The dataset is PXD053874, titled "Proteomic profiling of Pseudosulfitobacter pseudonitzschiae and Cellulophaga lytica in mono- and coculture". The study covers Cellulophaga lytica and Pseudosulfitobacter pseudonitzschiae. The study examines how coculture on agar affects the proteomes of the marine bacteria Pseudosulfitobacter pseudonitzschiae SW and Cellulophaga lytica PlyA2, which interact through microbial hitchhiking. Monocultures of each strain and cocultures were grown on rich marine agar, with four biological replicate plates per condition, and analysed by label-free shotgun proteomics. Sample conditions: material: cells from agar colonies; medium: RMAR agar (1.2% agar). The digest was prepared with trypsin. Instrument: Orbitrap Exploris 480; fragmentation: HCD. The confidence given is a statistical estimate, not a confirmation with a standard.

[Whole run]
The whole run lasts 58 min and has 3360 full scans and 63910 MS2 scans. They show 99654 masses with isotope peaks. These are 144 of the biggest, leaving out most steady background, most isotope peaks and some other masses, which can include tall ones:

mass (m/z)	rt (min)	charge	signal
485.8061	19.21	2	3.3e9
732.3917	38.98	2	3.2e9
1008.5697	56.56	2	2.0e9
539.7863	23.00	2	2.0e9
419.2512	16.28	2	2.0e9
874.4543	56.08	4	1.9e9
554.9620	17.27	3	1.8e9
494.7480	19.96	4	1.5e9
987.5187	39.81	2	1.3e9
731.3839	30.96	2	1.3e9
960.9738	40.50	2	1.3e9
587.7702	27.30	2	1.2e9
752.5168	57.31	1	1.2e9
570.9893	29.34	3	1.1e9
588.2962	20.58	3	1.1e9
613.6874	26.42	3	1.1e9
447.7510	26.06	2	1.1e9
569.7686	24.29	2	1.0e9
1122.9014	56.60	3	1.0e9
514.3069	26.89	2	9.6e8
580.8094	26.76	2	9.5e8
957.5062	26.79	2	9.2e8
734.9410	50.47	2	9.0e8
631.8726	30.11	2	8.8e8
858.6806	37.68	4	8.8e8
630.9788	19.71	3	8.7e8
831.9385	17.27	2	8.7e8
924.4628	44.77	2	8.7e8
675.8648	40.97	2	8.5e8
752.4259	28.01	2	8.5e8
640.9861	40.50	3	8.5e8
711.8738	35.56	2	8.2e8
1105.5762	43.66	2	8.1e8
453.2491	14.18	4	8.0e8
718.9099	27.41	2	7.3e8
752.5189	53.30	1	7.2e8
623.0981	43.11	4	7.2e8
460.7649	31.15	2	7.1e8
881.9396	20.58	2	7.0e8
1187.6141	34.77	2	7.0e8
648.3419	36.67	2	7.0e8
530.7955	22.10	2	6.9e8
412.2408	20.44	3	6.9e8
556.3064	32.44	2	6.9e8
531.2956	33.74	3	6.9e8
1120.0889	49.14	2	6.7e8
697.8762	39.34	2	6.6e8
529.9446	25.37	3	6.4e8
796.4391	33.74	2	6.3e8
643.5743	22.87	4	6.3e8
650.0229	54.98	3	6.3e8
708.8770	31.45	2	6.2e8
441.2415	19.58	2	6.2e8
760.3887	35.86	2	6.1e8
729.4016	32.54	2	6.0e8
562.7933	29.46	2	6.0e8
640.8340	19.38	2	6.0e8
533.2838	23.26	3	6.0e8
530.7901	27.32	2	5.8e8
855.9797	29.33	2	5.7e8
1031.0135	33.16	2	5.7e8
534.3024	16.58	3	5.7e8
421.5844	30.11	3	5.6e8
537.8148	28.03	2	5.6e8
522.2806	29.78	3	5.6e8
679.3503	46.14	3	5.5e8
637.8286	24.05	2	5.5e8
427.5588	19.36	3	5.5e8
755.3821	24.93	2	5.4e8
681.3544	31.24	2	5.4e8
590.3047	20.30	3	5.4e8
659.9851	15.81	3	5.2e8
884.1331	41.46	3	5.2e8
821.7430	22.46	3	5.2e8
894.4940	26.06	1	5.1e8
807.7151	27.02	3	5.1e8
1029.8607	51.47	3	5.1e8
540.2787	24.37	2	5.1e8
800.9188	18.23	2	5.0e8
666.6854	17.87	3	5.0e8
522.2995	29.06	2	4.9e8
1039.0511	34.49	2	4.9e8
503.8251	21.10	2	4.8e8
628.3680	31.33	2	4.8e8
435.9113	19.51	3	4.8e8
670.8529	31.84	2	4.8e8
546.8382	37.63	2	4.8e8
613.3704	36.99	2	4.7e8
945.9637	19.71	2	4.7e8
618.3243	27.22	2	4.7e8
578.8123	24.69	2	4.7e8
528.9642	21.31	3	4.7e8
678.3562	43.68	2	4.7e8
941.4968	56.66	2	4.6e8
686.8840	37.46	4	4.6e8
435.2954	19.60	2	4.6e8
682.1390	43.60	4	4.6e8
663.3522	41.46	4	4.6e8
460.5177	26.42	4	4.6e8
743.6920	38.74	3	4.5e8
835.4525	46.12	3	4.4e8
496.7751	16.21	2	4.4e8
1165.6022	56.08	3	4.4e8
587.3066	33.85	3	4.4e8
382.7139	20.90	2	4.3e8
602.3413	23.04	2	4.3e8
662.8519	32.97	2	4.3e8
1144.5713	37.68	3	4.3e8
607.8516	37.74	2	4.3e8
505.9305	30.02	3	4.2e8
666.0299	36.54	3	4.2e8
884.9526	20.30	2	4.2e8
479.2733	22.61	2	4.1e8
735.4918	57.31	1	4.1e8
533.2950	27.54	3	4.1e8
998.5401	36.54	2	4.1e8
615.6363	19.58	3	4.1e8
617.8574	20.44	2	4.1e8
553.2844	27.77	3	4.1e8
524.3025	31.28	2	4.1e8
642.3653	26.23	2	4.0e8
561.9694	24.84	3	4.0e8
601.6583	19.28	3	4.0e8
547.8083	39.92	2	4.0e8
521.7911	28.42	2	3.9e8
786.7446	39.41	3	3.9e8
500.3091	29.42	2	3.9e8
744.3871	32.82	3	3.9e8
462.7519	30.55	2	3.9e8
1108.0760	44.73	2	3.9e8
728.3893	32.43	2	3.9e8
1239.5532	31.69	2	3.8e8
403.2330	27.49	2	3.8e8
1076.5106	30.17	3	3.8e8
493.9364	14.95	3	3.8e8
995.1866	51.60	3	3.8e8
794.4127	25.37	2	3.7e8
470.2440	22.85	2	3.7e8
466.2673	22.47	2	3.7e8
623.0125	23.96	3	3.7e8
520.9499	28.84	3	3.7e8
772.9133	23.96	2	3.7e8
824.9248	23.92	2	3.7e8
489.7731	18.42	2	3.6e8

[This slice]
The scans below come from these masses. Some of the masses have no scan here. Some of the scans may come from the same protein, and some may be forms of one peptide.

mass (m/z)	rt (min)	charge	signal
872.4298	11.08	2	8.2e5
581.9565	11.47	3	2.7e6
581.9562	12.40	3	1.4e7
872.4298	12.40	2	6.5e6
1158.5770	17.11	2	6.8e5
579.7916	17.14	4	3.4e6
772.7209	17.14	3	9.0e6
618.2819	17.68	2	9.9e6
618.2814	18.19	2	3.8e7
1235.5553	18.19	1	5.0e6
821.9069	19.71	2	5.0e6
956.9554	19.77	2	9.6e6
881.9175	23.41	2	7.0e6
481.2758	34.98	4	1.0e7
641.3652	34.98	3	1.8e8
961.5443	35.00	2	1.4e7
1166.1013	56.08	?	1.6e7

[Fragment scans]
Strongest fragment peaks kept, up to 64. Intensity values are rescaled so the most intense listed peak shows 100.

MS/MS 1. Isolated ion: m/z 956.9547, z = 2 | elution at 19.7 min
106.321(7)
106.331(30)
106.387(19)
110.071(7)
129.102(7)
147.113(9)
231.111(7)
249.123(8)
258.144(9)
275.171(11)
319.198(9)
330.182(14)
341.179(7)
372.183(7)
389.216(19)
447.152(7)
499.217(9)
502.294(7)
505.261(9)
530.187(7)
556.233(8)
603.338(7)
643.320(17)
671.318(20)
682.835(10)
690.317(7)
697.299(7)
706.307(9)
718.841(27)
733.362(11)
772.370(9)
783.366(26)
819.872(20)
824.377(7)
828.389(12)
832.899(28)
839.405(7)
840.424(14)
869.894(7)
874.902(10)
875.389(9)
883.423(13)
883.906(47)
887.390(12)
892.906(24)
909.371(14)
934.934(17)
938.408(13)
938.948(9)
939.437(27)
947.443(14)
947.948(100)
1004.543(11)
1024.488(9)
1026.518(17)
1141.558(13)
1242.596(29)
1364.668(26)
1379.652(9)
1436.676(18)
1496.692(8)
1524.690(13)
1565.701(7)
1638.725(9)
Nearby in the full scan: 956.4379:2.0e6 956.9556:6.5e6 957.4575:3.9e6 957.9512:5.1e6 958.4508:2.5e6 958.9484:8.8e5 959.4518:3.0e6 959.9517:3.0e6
Top candidate: FTVEGHTDSVGSATLNQK with a sodium ion in place of a proton (+21.982 Da) (unlocalised) [very likely]
From: OmpA/MotB domain protein (Celly_1243, F0RGP2)
Annotated peaks: 147.113 [y1], 275.171 [y2], 389.216 [y3], 502.294 [y4], 603.338 [y5], 1004.543 [y10], 1141.558 [y11], 1242.596 [y12], 1379.652 [y13], 690.317 [y13^2], 1436.676 [y14], 718.841 [y14^2], 1565.701 [y15], 783.366 [y15^2], 832.899 [y16^2], 883.423 [y17^2], 249.123 [b2], 671.318 [b6], 772.370 [b7], 909.371 [b8], 706.307 [b14^2], 1524.690 [b15], 1638.725 [b16], 819.872 [b16^2], 883.906 [b17^2], 129.102 [y1-H2O], 258.144 [y2-NH3], 372.183 [y3-NH3], 824.377 [y16-NH3^2], 231.111 [b2-H2O], 330.182 [b3-H2O], 697.299 [b14-H2O^2], 874.902 [b17-H2O^2], 875.389 [b17-NH3^2], 643.320 [a6], 1496.692 [a15], 947.948 [parent-H2O^2], 110.071 [imm(H)]

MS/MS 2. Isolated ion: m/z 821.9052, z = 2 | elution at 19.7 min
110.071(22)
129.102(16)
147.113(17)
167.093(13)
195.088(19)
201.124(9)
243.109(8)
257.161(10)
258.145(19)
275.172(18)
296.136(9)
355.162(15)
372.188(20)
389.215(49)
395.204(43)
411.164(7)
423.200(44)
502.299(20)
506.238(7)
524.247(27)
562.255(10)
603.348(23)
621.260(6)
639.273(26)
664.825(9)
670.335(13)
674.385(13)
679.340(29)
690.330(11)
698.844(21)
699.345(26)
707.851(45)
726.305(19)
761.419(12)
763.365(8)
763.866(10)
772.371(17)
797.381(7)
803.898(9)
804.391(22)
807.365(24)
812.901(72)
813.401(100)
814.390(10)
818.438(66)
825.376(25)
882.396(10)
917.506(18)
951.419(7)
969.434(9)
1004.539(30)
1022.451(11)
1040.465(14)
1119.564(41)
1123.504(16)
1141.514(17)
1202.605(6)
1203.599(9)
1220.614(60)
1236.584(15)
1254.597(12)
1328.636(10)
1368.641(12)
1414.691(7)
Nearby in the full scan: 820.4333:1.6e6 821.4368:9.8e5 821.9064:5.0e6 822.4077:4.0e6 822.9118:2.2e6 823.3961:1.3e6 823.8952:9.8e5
Against scan 1, this peptide measures about 270.10 Da lighter. The peaks in common include that scan's y1, y2, y3, y4, y5 and y10. Shifted by that mass: that scan's b8 to 639.273 (b6 here), b15 to 1254.597 (b13 here), b16 to 1368.641 (b14 here).
Top candidate: VEGHTDSVGSATLNQK [near certain]
From: OmpA/MotB domain protein (Celly_1243, F0RGP2)
Annotated peaks: 147.113 [y1], 275.172 [y2], 389.215 [y3], 502.299 [y4], 603.348 [y5], 674.385 [y6], 761.419 [y7], 818.438 [y8], 917.506 [y9], 1004.539 [y10], 1119.564 [y11], 1220.614 [y12], 679.340 [y13^2], 1414.691 [y14], 707.851 [y14^2], 772.371 [y15^2], 423.200 [b4], 524.247 [b5], 639.273 [b6], 726.305 [b7], 825.376 [b8], 882.396 [b9], 969.434 [b10], 1040.465 [b11], 1141.514 [b12], 1254.597 [b13], 1368.641 [b14], 129.102 [y1-H2O], 257.161 [y2-H2O], 372.188 [y3-NH3], 1202.605 [y12-H2O], 670.335 [y13-H2O^2], 698.844 [y14-H2O^2], 763.365 [y15-H2O^2], 763.866 [y15-NH3^2], 506.238 [b5-H2O], 621.260 [b6-H2O], 807.365 [b8-H2O], 951.419 [b10-H2O], 1022.451 [b11-H2O], 1123.504 [b12-H2O], 562.255 [b12-H2O^2], 1236.584 [b13-H2O], 201.124 [a2], 258.145 [a3], 395.204 [a4], 797.381 [a8], 812.901 [parent-H2O^2], 167.093 [int(GH-CO)], 195.088 [int(GH)], 243.109 [int(NQ)], 296.136 [int(GHT)], 411.164 [int(GHTD)], 110.071 [imm(H)], 699.345 [y14-H2O^2 M+1], 813.401 [parent-H2O^2 M+1], 1203.599 [y12-H2O M+1]

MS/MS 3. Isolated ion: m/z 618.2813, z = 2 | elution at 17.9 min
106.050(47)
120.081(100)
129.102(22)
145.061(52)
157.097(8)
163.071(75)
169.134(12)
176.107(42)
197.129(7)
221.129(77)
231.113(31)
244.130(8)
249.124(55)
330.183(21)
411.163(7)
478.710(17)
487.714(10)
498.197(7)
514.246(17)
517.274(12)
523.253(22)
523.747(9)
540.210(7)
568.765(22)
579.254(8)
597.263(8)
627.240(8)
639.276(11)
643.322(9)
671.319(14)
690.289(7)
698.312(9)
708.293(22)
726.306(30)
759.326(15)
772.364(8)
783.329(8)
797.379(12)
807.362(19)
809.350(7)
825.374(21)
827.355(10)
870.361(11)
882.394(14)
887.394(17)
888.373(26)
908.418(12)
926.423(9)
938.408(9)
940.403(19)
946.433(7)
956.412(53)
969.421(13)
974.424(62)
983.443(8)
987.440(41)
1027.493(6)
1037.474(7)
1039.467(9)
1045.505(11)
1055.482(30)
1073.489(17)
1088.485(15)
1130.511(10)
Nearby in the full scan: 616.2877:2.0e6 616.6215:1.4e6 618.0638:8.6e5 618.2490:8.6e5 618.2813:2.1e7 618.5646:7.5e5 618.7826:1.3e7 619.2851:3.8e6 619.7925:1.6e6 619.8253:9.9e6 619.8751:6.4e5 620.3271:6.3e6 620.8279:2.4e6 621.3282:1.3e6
Compared with scan 1, this peptide measures about 677.35 Da lighter. Recurring here: scan 1's b2, b6 and b7. Moved by the same mass: that scan's y14 to 759.326 (y8 here), y15 to 888.373 (y9 here).
Top candidate: FTVEGHTDSVGS [near certain]
From: OmpA/MotB domain protein (Celly_1243, F0RGP2)
Annotated peaks: 106.050 [y1], 163.071 [y2], 759.326 [y8], 888.373 [y9], 987.440 [y10], 1088.485 [y11], 249.124 [b2], 671.319 [b6], 772.364 [b7], 887.394 [b8], 974.424 [b9], 487.714 [b9^2], 1073.489 [b10], 1130.511 [b11], 145.061 [y2-H2O], 244.130 [y3-H2O], 870.361 [y9-H2O], 969.421 [y10-H2O], 231.113 [b2-H2O], 330.183 [b3-H2O], 956.412 [b9-H2O], 478.710 [b9-H2O^2], 1055.482 [b10-H2O], 221.129 [a2], 643.322 [a6], 946.433 [a9], 129.102 [int(VG-CO)], 157.097 [int(VG)], 411.163 [int(GHTD)], 120.081 [imm(F)]

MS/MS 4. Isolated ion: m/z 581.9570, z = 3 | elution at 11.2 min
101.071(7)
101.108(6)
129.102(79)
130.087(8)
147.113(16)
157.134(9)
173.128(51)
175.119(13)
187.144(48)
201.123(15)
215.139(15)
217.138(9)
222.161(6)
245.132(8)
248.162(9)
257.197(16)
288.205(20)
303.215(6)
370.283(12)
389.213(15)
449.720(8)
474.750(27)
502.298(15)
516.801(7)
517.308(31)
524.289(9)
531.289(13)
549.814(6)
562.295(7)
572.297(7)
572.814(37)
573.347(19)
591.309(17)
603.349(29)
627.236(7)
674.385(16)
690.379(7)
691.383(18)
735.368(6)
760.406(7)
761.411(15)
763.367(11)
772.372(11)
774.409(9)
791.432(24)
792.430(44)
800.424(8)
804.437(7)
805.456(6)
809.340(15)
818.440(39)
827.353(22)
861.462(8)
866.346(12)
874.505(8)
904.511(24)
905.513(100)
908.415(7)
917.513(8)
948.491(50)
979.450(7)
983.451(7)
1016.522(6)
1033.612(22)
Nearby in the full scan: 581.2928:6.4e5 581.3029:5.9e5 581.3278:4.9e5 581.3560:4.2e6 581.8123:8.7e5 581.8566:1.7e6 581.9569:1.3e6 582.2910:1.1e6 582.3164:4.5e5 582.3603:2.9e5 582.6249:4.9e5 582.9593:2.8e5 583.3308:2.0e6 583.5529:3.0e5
Relative to scan 2, the neutral mass is about 101.05 Da heavier. Shared peaks include scan 2's y3, y4, y5, y6, y7, y8, y9 and y15^2. Moved by the same mass: scan 2's b7 to 827.353 (b8 here), b9 to 983.451 (b10 here).
Top candidate: TVEGHTDSVGSATLNQK [near certain]
From: OmpA/MotB domain protein (Celly_1243, F0RGP2)
Annotated peaks: 147.113 [y1], 389.213 [y3], 502.298 [y4], 603.349 [y5], 674.385 [y6], 761.411 [y7], 818.440 [y8], 917.513 [y9], 772.372 [y15^2], 201.123 [b2], 827.353 [b8], 983.451 [b10], 129.102 [y1-H2O], 130.087 [y1-NH3], 800.424 [y8-H2O], 763.367 [y15-H2O^2], 809.340 [b8-H2O], 908.415 [b9-H2O], 173.128 [a2], 101.071 [imm(Q)], 101.108 [imm(K)]

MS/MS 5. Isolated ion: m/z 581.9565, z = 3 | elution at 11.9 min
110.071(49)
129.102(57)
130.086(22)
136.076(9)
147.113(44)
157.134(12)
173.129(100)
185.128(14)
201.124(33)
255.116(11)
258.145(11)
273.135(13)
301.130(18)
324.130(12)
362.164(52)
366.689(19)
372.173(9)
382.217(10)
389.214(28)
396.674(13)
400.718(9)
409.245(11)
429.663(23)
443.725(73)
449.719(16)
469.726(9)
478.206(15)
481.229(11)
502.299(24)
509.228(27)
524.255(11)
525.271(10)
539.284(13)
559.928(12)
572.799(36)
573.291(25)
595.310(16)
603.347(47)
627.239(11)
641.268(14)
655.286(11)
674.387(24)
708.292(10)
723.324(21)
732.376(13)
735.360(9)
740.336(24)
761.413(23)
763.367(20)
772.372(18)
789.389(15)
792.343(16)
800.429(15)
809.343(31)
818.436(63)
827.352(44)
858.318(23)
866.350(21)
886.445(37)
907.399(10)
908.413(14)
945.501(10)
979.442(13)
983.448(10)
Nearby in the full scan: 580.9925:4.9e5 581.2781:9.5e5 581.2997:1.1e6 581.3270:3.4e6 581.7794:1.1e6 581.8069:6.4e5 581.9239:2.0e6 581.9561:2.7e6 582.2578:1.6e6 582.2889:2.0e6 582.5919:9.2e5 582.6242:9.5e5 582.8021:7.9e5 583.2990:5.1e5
Same precursor as scan 4. Recurring here: that scan's y1, y3, y4, y5, y6, y7, y8 and y15^2.
Top candidate: TVEGHTDSVGSATLNQK [near certain]
From: OmpA/MotB domain protein (Celly_1243, F0RGP2)
Annotated peaks: 147.113 [y1], 389.214 [y3], 502.299 [y4], 603.347 [y5], 674.387 [y6], 761.413 [y7], 818.436 [y8], 772.372 [y15^2], 201.124 [b2], 827.352 [b8], 983.448 [b10], 129.102 [y1-H2O], 130.086 [y1-NH3], 258.145 [y2-NH3], 800.429 [y8-H2O], 400.718 [y8-H2O^2], 763.367 [y15-H2O^2], 809.343 [b8-H2O], 908.413 [b9-H2O], 173.129 [a2], 324.130 [int(EGH)], 110.071 [imm(H)]

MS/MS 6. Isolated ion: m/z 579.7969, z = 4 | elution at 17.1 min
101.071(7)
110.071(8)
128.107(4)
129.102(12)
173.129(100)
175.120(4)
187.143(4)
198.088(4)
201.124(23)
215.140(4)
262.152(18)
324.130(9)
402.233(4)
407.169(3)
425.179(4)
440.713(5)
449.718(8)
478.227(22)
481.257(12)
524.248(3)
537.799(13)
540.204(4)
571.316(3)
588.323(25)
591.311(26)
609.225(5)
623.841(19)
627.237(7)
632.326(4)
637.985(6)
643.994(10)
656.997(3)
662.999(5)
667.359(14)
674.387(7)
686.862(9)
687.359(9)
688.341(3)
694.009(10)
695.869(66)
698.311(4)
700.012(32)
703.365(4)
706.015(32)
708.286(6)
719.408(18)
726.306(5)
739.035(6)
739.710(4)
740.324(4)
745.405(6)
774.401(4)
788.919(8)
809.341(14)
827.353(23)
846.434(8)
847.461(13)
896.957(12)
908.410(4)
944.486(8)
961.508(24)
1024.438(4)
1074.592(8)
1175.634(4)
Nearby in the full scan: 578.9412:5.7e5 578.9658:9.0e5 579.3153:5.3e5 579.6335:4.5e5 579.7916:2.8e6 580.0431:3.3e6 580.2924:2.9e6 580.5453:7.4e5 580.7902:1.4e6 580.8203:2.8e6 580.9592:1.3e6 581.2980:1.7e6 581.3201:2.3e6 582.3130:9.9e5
Against scan 4, the neutral mass is about 572.31 Da heavier. The peaks in common include that scan's b2 and b8. Shifted by that mass: scan 4's y1 to 719.408 (y6 here), y3 to 961.508 (y8 here), y4 to 1074.592 (y9 here), y5 to 1175.634 (y10 here).
Top candidate: TVEGHTDSVGSATLNQKLSESR [very likely]
From: OmpA/MotB domain protein (Celly_1243, F0RGP2)
Annotated peaks: 175.120 [y1], 262.152 [y2], 478.227 [y4], 591.311 [y5], 719.408 [y6], 847.461 [y7], 961.508 [y8], 481.257 [y8^2], 1074.592 [y9], 537.799 [y9^2], 1175.634 [y10], 588.323 [y10^2], 623.841 [y11^2], 667.359 [y12^2], 695.869 [y13^2], 745.405 [y14^2], 788.919 [y15^2], 846.434 [y16^2], 896.957 [y17^2], 643.994 [y18^3], 662.999 [y19^3], 706.015 [y20^3], 739.035 [y21^3], 201.124 [b2], 524.248 [b5], 740.324 [b7], 827.353 [b8], 944.486 [y8-NH3], 686.862 [y13-H2O^2], 687.359 [y13-NH3^2], 809.341 [b8-H2O], 908.410 [b9-H2O], 173.129 [a2], 187.143 [int(TL-CO)], 215.140 [int(TL)], 324.130 [int(EGH)], 425.179 [int(EGHT)], 101.071 [imm(Q)], 110.071 [imm(H)]

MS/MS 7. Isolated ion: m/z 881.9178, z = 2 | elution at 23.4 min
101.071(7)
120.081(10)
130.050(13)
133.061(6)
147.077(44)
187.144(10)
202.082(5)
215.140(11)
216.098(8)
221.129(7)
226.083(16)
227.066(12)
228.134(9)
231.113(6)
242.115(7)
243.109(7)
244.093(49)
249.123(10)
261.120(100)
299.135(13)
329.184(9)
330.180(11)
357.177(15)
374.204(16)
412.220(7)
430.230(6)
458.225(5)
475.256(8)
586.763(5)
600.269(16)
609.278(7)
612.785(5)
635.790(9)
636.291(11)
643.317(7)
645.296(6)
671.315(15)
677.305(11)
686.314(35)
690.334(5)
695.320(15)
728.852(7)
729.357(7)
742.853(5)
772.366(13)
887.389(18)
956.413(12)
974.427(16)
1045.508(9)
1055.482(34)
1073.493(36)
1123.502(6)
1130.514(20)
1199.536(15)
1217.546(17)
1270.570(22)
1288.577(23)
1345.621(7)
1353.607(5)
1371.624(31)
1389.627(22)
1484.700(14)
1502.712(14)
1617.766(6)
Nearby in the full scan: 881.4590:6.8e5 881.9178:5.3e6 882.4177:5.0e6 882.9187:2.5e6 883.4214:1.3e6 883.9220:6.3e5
Compared with scan 3, the neutral mass is about 527.27 Da heavier. The peaks in common include that scan's b2, b6, b7, b8, b9, b10 and b11.
Top candidate: FTVEGHTDSVGSATLNQ [near certain]
From: OmpA/MotB domain protein (Celly_1243, F0RGP2)
Annotated peaks: 147.077 [y1], 261.120 [y2], 374.204 [y3], 475.256 [y4], 249.123 [b2], 671.315 [b6], 772.366 [b7], 887.389 [b8], 974.427 [b9], 1073.493 [b10], 1130.514 [b11], 1217.546 [b12], 609.278 [b12^2], 1288.577 [b13], 1389.627 [b14], 695.320 [b14^2], 1502.712 [b15], 130.050 [y1-NH3], 243.109 [y2-H2O], 244.093 [y2-NH3], 357.177 [y3-NH3], 458.225 [y4-NH3], 231.113 [b2-H2O], 330.180 [b3-H2O], 956.413 [b9-H2O], 1055.482 [b10-H2O], 1199.536 [b12-H2O], 600.269 [b12-H2O^2], 1270.570 [b13-H2O], 635.790 [b13-H2O^2], 1371.624 [b14-H2O], 686.314 [b14-H2O^2], 1484.700 [b15-H2O], 742.853 [b15-H2O^2], 221.129 [a2], 643.317 [a6], 187.144 [int(TL-CO)], 215.140 [int(TL)], 216.098 [int(GSA)], 228.134 [int(LN)], 329.184 [int(TLN)], 101.071 [imm(Q)], 120.081 [imm(F)], 636.291 [b13-H2O^2 M+1]

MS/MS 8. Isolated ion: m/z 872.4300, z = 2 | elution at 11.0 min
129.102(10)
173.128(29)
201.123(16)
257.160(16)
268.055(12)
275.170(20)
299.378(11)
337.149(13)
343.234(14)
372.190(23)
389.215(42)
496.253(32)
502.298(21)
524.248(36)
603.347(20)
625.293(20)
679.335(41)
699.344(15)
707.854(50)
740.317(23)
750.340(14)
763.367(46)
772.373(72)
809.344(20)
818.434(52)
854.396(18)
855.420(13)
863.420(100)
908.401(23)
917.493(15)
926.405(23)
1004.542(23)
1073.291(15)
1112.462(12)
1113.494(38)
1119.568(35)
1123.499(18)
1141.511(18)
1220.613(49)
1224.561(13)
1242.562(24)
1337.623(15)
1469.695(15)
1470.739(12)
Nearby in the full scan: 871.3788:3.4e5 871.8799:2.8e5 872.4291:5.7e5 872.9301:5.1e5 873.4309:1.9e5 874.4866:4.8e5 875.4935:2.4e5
The same neutral mass as scan 5, in a different charge state. Shared peaks include that scan's b2, y3, y4, y5, y8 and y15^2.
Top candidate: TVEGHTDSVGSATLNQK [near certain]
From: OmpA/MotB domain protein (Celly_1243, F0RGP2)
Annotated peaks: 275.170 [y2], 389.215 [y3], 502.298 [y4], 603.347 [y5], 818.434 [y8], 917.493 [y9], 1004.542 [y10], 1119.568 [y11], 1220.613 [y12], 679.335 [y13^2], 707.854 [y14^2], 772.373 [y15^2], 201.123 [b2], 524.248 [b5], 625.293 [b6], 740.317 [b7], 926.405 [b9], 1141.511 [b12], 1242.562 [b13], 1469.695 [b15], 129.102 [y1-H2O], 257.160 [y2-H2O], 372.190 [y3-NH3], 699.344 [y14-NH3^2], 763.367 [y15-H2O^2], 809.344 [b8-H2O], 908.401 [b9-H2O], 1123.499 [b12-H2O], 1224.561 [b13-H2O], 1337.623 [b14-H2O], 173.128 [a2], 496.253 [a5], 863.420 [parent-H2O^2]

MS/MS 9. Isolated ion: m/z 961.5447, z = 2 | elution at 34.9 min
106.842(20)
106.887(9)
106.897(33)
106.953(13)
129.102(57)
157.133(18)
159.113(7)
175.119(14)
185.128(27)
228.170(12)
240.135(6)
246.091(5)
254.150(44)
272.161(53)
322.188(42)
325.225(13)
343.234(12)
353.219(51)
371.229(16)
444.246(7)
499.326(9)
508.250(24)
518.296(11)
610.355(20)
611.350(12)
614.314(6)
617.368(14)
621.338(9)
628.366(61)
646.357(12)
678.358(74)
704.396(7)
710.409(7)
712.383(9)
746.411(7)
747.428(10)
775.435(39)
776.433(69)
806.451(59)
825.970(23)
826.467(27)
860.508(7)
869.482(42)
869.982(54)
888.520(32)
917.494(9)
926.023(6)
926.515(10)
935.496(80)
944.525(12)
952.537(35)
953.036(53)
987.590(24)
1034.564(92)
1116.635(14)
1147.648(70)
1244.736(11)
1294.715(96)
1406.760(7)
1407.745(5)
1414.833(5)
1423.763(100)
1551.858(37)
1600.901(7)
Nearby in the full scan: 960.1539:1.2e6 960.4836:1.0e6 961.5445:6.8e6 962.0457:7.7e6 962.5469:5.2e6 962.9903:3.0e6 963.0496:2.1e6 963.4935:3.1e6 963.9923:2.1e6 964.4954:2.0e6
Top candidate: ALSVKEFLVEKGIGEFR [near certain]
From: OmpA/MotB domain protein (Celly_1243, F0RGP2)
Annotated peaks: 175.119 [y1], 322.188 [y2], 508.250 [y4], 621.338 [y5], 678.358 [y6], 806.451 [y7], 935.496 [y8], 1034.564 [y9], 1147.648 [y10], 1294.715 [y11], 1423.763 [y12], 712.383 [y12^2], 1551.858 [y13], 776.433 [y13^2], 825.970 [y14^2], 869.482 [y15^2], 926.023 [y16^2], 185.128 [b2], 272.161 [b3], 371.229 [b4], 499.326 [b5], 628.366 [b6], 775.435 [b7], 888.520 [b8], 987.590 [b9], 1116.635 [b10], 1244.736 [b11], 1414.833 [b13], 1600.901 [b15], 917.494 [y8-H2O], 254.150 [b3-H2O], 353.219 [b4-H2O], 610.355 [b6-H2O], 157.133 [a2], 343.234 [a4], 952.537 [parent-H2O^2], 953.036 [parent-NH3^2], 228.170 [int(VK)], 444.246 [int(SVKE)], 518.296 [int(KEFL)], 826.467 [y14^2 M+1], 869.982 [y15^2 M+1]

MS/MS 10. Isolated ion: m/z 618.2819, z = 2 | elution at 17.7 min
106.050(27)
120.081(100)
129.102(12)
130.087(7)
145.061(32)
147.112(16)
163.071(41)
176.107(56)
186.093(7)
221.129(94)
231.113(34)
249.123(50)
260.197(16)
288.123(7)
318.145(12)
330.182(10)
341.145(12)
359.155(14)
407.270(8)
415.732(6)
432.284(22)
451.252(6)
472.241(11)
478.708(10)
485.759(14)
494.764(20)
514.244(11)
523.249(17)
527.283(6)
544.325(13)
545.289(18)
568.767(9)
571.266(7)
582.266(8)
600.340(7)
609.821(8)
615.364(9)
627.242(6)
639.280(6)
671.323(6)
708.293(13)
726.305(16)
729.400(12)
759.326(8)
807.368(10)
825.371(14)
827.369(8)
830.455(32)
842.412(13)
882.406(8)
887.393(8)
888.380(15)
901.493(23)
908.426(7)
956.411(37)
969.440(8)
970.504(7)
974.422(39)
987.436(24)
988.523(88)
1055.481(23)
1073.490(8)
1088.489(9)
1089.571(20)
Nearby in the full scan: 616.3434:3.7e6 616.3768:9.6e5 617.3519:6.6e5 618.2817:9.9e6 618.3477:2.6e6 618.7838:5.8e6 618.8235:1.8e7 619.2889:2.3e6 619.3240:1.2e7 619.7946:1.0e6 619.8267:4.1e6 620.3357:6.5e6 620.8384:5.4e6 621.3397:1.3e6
Same precursor as scan 3 and at about the same time. Recurring here: that scan's b9, b10, y1, y2, y8, y9, y10 and y11.
Top candidate: FTVEGHTDSVGS [near certain]
From: OmpA/MotB domain protein (Celly_1243, F0RGP2)
Annotated peaks: 106.050 [y1], 163.071 [y2], 759.326 [y8], 888.380 [y9], 987.436 [y10], 1088.489 [y11], 249.123 [b2], 671.323 [b6], 887.393 [b8], 974.422 [b9], 1073.490 [b10], 145.061 [y2-H2O], 231.113 [b2-H2O], 330.182 [b3-H2O], 956.411 [b9-H2O], 478.708 [b9-H2O^2], 1055.481 [b10-H2O], 221.129 [a2], 359.155 [int(DSVG)], 120.081 [imm(F)]

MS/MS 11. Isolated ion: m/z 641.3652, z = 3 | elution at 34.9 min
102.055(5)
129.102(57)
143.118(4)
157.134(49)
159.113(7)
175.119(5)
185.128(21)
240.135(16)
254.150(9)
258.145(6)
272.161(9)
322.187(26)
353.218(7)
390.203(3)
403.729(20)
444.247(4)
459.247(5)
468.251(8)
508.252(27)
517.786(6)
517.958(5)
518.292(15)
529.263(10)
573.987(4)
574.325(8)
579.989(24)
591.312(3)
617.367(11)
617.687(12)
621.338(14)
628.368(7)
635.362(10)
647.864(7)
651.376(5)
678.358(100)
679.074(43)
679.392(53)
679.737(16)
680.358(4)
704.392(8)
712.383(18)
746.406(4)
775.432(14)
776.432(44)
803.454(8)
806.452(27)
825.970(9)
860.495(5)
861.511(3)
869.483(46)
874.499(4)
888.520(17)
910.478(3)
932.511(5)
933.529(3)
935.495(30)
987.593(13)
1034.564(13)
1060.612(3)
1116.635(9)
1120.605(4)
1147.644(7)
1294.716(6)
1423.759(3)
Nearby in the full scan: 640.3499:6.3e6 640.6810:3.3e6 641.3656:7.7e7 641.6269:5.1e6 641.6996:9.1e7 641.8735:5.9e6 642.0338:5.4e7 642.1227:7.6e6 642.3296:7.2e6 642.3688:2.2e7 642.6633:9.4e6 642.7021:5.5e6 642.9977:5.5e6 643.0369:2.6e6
The same neutral mass as scan 9, at another charge and at about the same time. Shared peaks include that scan's y9, y10, y11, y12, y12^2, y13^2, y14^2 and y15^2.
Top candidate: ALSVKEFLVEKGIGEFR [near certain]
From: OmpA/MotB domain protein (Celly_1243, F0RGP2)
Annotated peaks: 175.119 [y1], 322.187 [y2], 508.252 [y4], 621.338 [y5], 678.358 [y6], 806.452 [y7], 403.729 [y7^2], 935.495 [y8], 468.251 [y8^2], 1034.564 [y9], 517.786 [y9^2], 1147.644 [y10], 574.325 [y10^2], 1294.716 [y11], 647.864 [y11^2], 1423.759 [y12], 712.383 [y12^2], 776.432 [y13^2], 825.970 [y14^2], 869.483 [y15^2], 579.989 [y15^3], 617.687 [y16^3], 185.128 [b2], 272.161 [b3], 628.368 [b6], 775.432 [b7], 888.520 [b8], 987.593 [b9], 1116.635 [b10], 651.376 [b12^2], 459.247 [y8-H2O^2], 254.150 [b3-H2O], 353.218 [b4-H2O], 157.134 [a2], 635.362 [parent-H2O^3], 240.135 [int(KE-H2O)], 258.145 [int(KE)], 390.203 [int(EFL)], 444.247 [int(SVKE)], 102.055 [imm(E)]

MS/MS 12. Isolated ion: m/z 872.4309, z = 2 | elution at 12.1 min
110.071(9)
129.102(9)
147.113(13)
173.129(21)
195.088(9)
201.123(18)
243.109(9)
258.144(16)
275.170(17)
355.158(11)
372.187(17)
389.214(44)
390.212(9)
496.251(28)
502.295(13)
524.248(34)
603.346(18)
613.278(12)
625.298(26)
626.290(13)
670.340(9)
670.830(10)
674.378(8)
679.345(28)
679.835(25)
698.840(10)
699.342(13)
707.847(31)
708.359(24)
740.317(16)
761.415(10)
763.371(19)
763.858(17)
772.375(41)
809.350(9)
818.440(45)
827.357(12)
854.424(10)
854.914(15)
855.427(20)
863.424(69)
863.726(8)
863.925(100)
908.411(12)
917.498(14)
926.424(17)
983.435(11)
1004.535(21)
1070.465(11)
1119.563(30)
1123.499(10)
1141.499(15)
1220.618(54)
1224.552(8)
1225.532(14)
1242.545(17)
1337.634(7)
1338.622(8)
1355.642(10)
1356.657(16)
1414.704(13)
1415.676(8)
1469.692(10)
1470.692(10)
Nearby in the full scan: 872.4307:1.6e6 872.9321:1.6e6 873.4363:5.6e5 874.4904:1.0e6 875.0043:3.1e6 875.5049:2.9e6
The same neutral mass as scan 5, in a different charge state and at about the same time. The peaks in common include scan 5's y1, y3, y4, y5, y6, y7, y8 and y15^2.
Top candidate: TVEGHTDSVGSATLNQK [near certain]
From: OmpA/MotB domain protein (Celly_1243, F0RGP2)
Annotated peaks: 147.113 [y1], 275.170 [y2], 389.214 [y3], 502.295 [y4], 603.346 [y5], 674.378 [y6], 761.415 [y7], 818.440 [y8], 917.498 [y9], 1004.535 [y10], 1119.563 [y11], 1220.618 [y12], 679.345 [y13^2], 1414.704 [y14], 707.847 [y14^2], 772.375 [y15^2], 201.123 [b2], 524.248 [b5], 625.298 [b6], 740.317 [b7], 827.357 [b8], 926.424 [b9], 983.435 [b10], 1070.465 [b11], 1141.499 [b12], 1242.545 [b13], 1355.642 [b14], 1469.692 [b15], 129.102 [y1-H2O], 258.144 [y2-NH3], 372.187 [y3-NH3], 670.340 [y13-H2O^2], 670.830 [y13-NH3^2], 698.840 [y14-H2O^2], 699.342 [y14-NH3^2], 763.371 [y15-H2O^2], 763.858 [y15-NH3^2], 809.350 [b8-H2O], 908.411 [b9-H2O], 1123.499 [b12-H2O], 1224.552 [b13-H2O], 1337.634 [b14-H2O], 173.129 [a2], 496.251 [a5], 863.424 [parent-H2O^2], 863.925 [parent-NH3^2], 195.088 [int(GH)], 243.109 [int(NQ)], 110.071 [imm(H)], 1470.692 [b15 M+1]

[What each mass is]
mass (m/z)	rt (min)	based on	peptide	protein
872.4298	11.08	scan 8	TVEGHTDSVGSATLNQK	OmpA/MotB domain protein (F0RGP2)
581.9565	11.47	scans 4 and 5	TVEGHTDSVGSATLNQK	OmpA/MotB domain protein (F0RGP2)
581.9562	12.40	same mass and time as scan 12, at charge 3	TVEGHTDSVGSATLNQK	OmpA/MotB domain protein (F0RGP2)
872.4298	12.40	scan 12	TVEGHTDSVGSATLNQK	OmpA/MotB domain protein (F0RGP2)
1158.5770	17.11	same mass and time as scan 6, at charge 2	TVEGHTDSVGSATLNQKLSESR	OmpA/MotB domain protein (F0RGP2)
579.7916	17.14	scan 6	TVEGHTDSVGSATLNQKLSESR	OmpA/MotB domain protein (F0RGP2)
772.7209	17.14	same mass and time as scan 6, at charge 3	TVEGHTDSVGSATLNQKLSESR	OmpA/MotB domain protein (F0RGP2)
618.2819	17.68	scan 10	FTVEGHTDSVGS	OmpA/MotB domain protein (F0RGP2)
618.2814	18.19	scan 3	FTVEGHTDSVGS	OmpA/MotB domain protein (F0RGP2)
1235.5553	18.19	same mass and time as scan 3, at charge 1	FTVEGHTDSVGS	OmpA/MotB domain protein (F0RGP2)
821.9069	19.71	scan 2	VEGHTDSVGSATLNQK	OmpA/MotB domain protein (F0RGP2)
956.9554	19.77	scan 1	FTVEGHTDSVGSATLNQK with a sodium ion in place of a proton (+21.982 Da); the site is not settled	OmpA/MotB domain protein (F0RGP2)
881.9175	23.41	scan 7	FTVEGHTDSVGSATLNQ	OmpA/MotB domain protein (F0RGP2)
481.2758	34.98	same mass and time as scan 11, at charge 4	ALSVKEFLVEKGIGEFR	OmpA/MotB domain protein (F0RGP2)
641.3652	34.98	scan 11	ALSVKEFLVEKGIGEFR	OmpA/MotB domain protein (F0RGP2)
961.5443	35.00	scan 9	ALSVKEFLVEKGIGEFR	OmpA/MotB domain protein (F0RGP2)
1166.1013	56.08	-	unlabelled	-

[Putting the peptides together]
- Scans 1, 2, 3, 4, 5, 6, 7, 8, 9, 10, 11 and 12: 7 peptides of OmpA/MotB domain protein (Celly_1243, F0RGP2). These scans cover residues 380-419 of its 452 residues.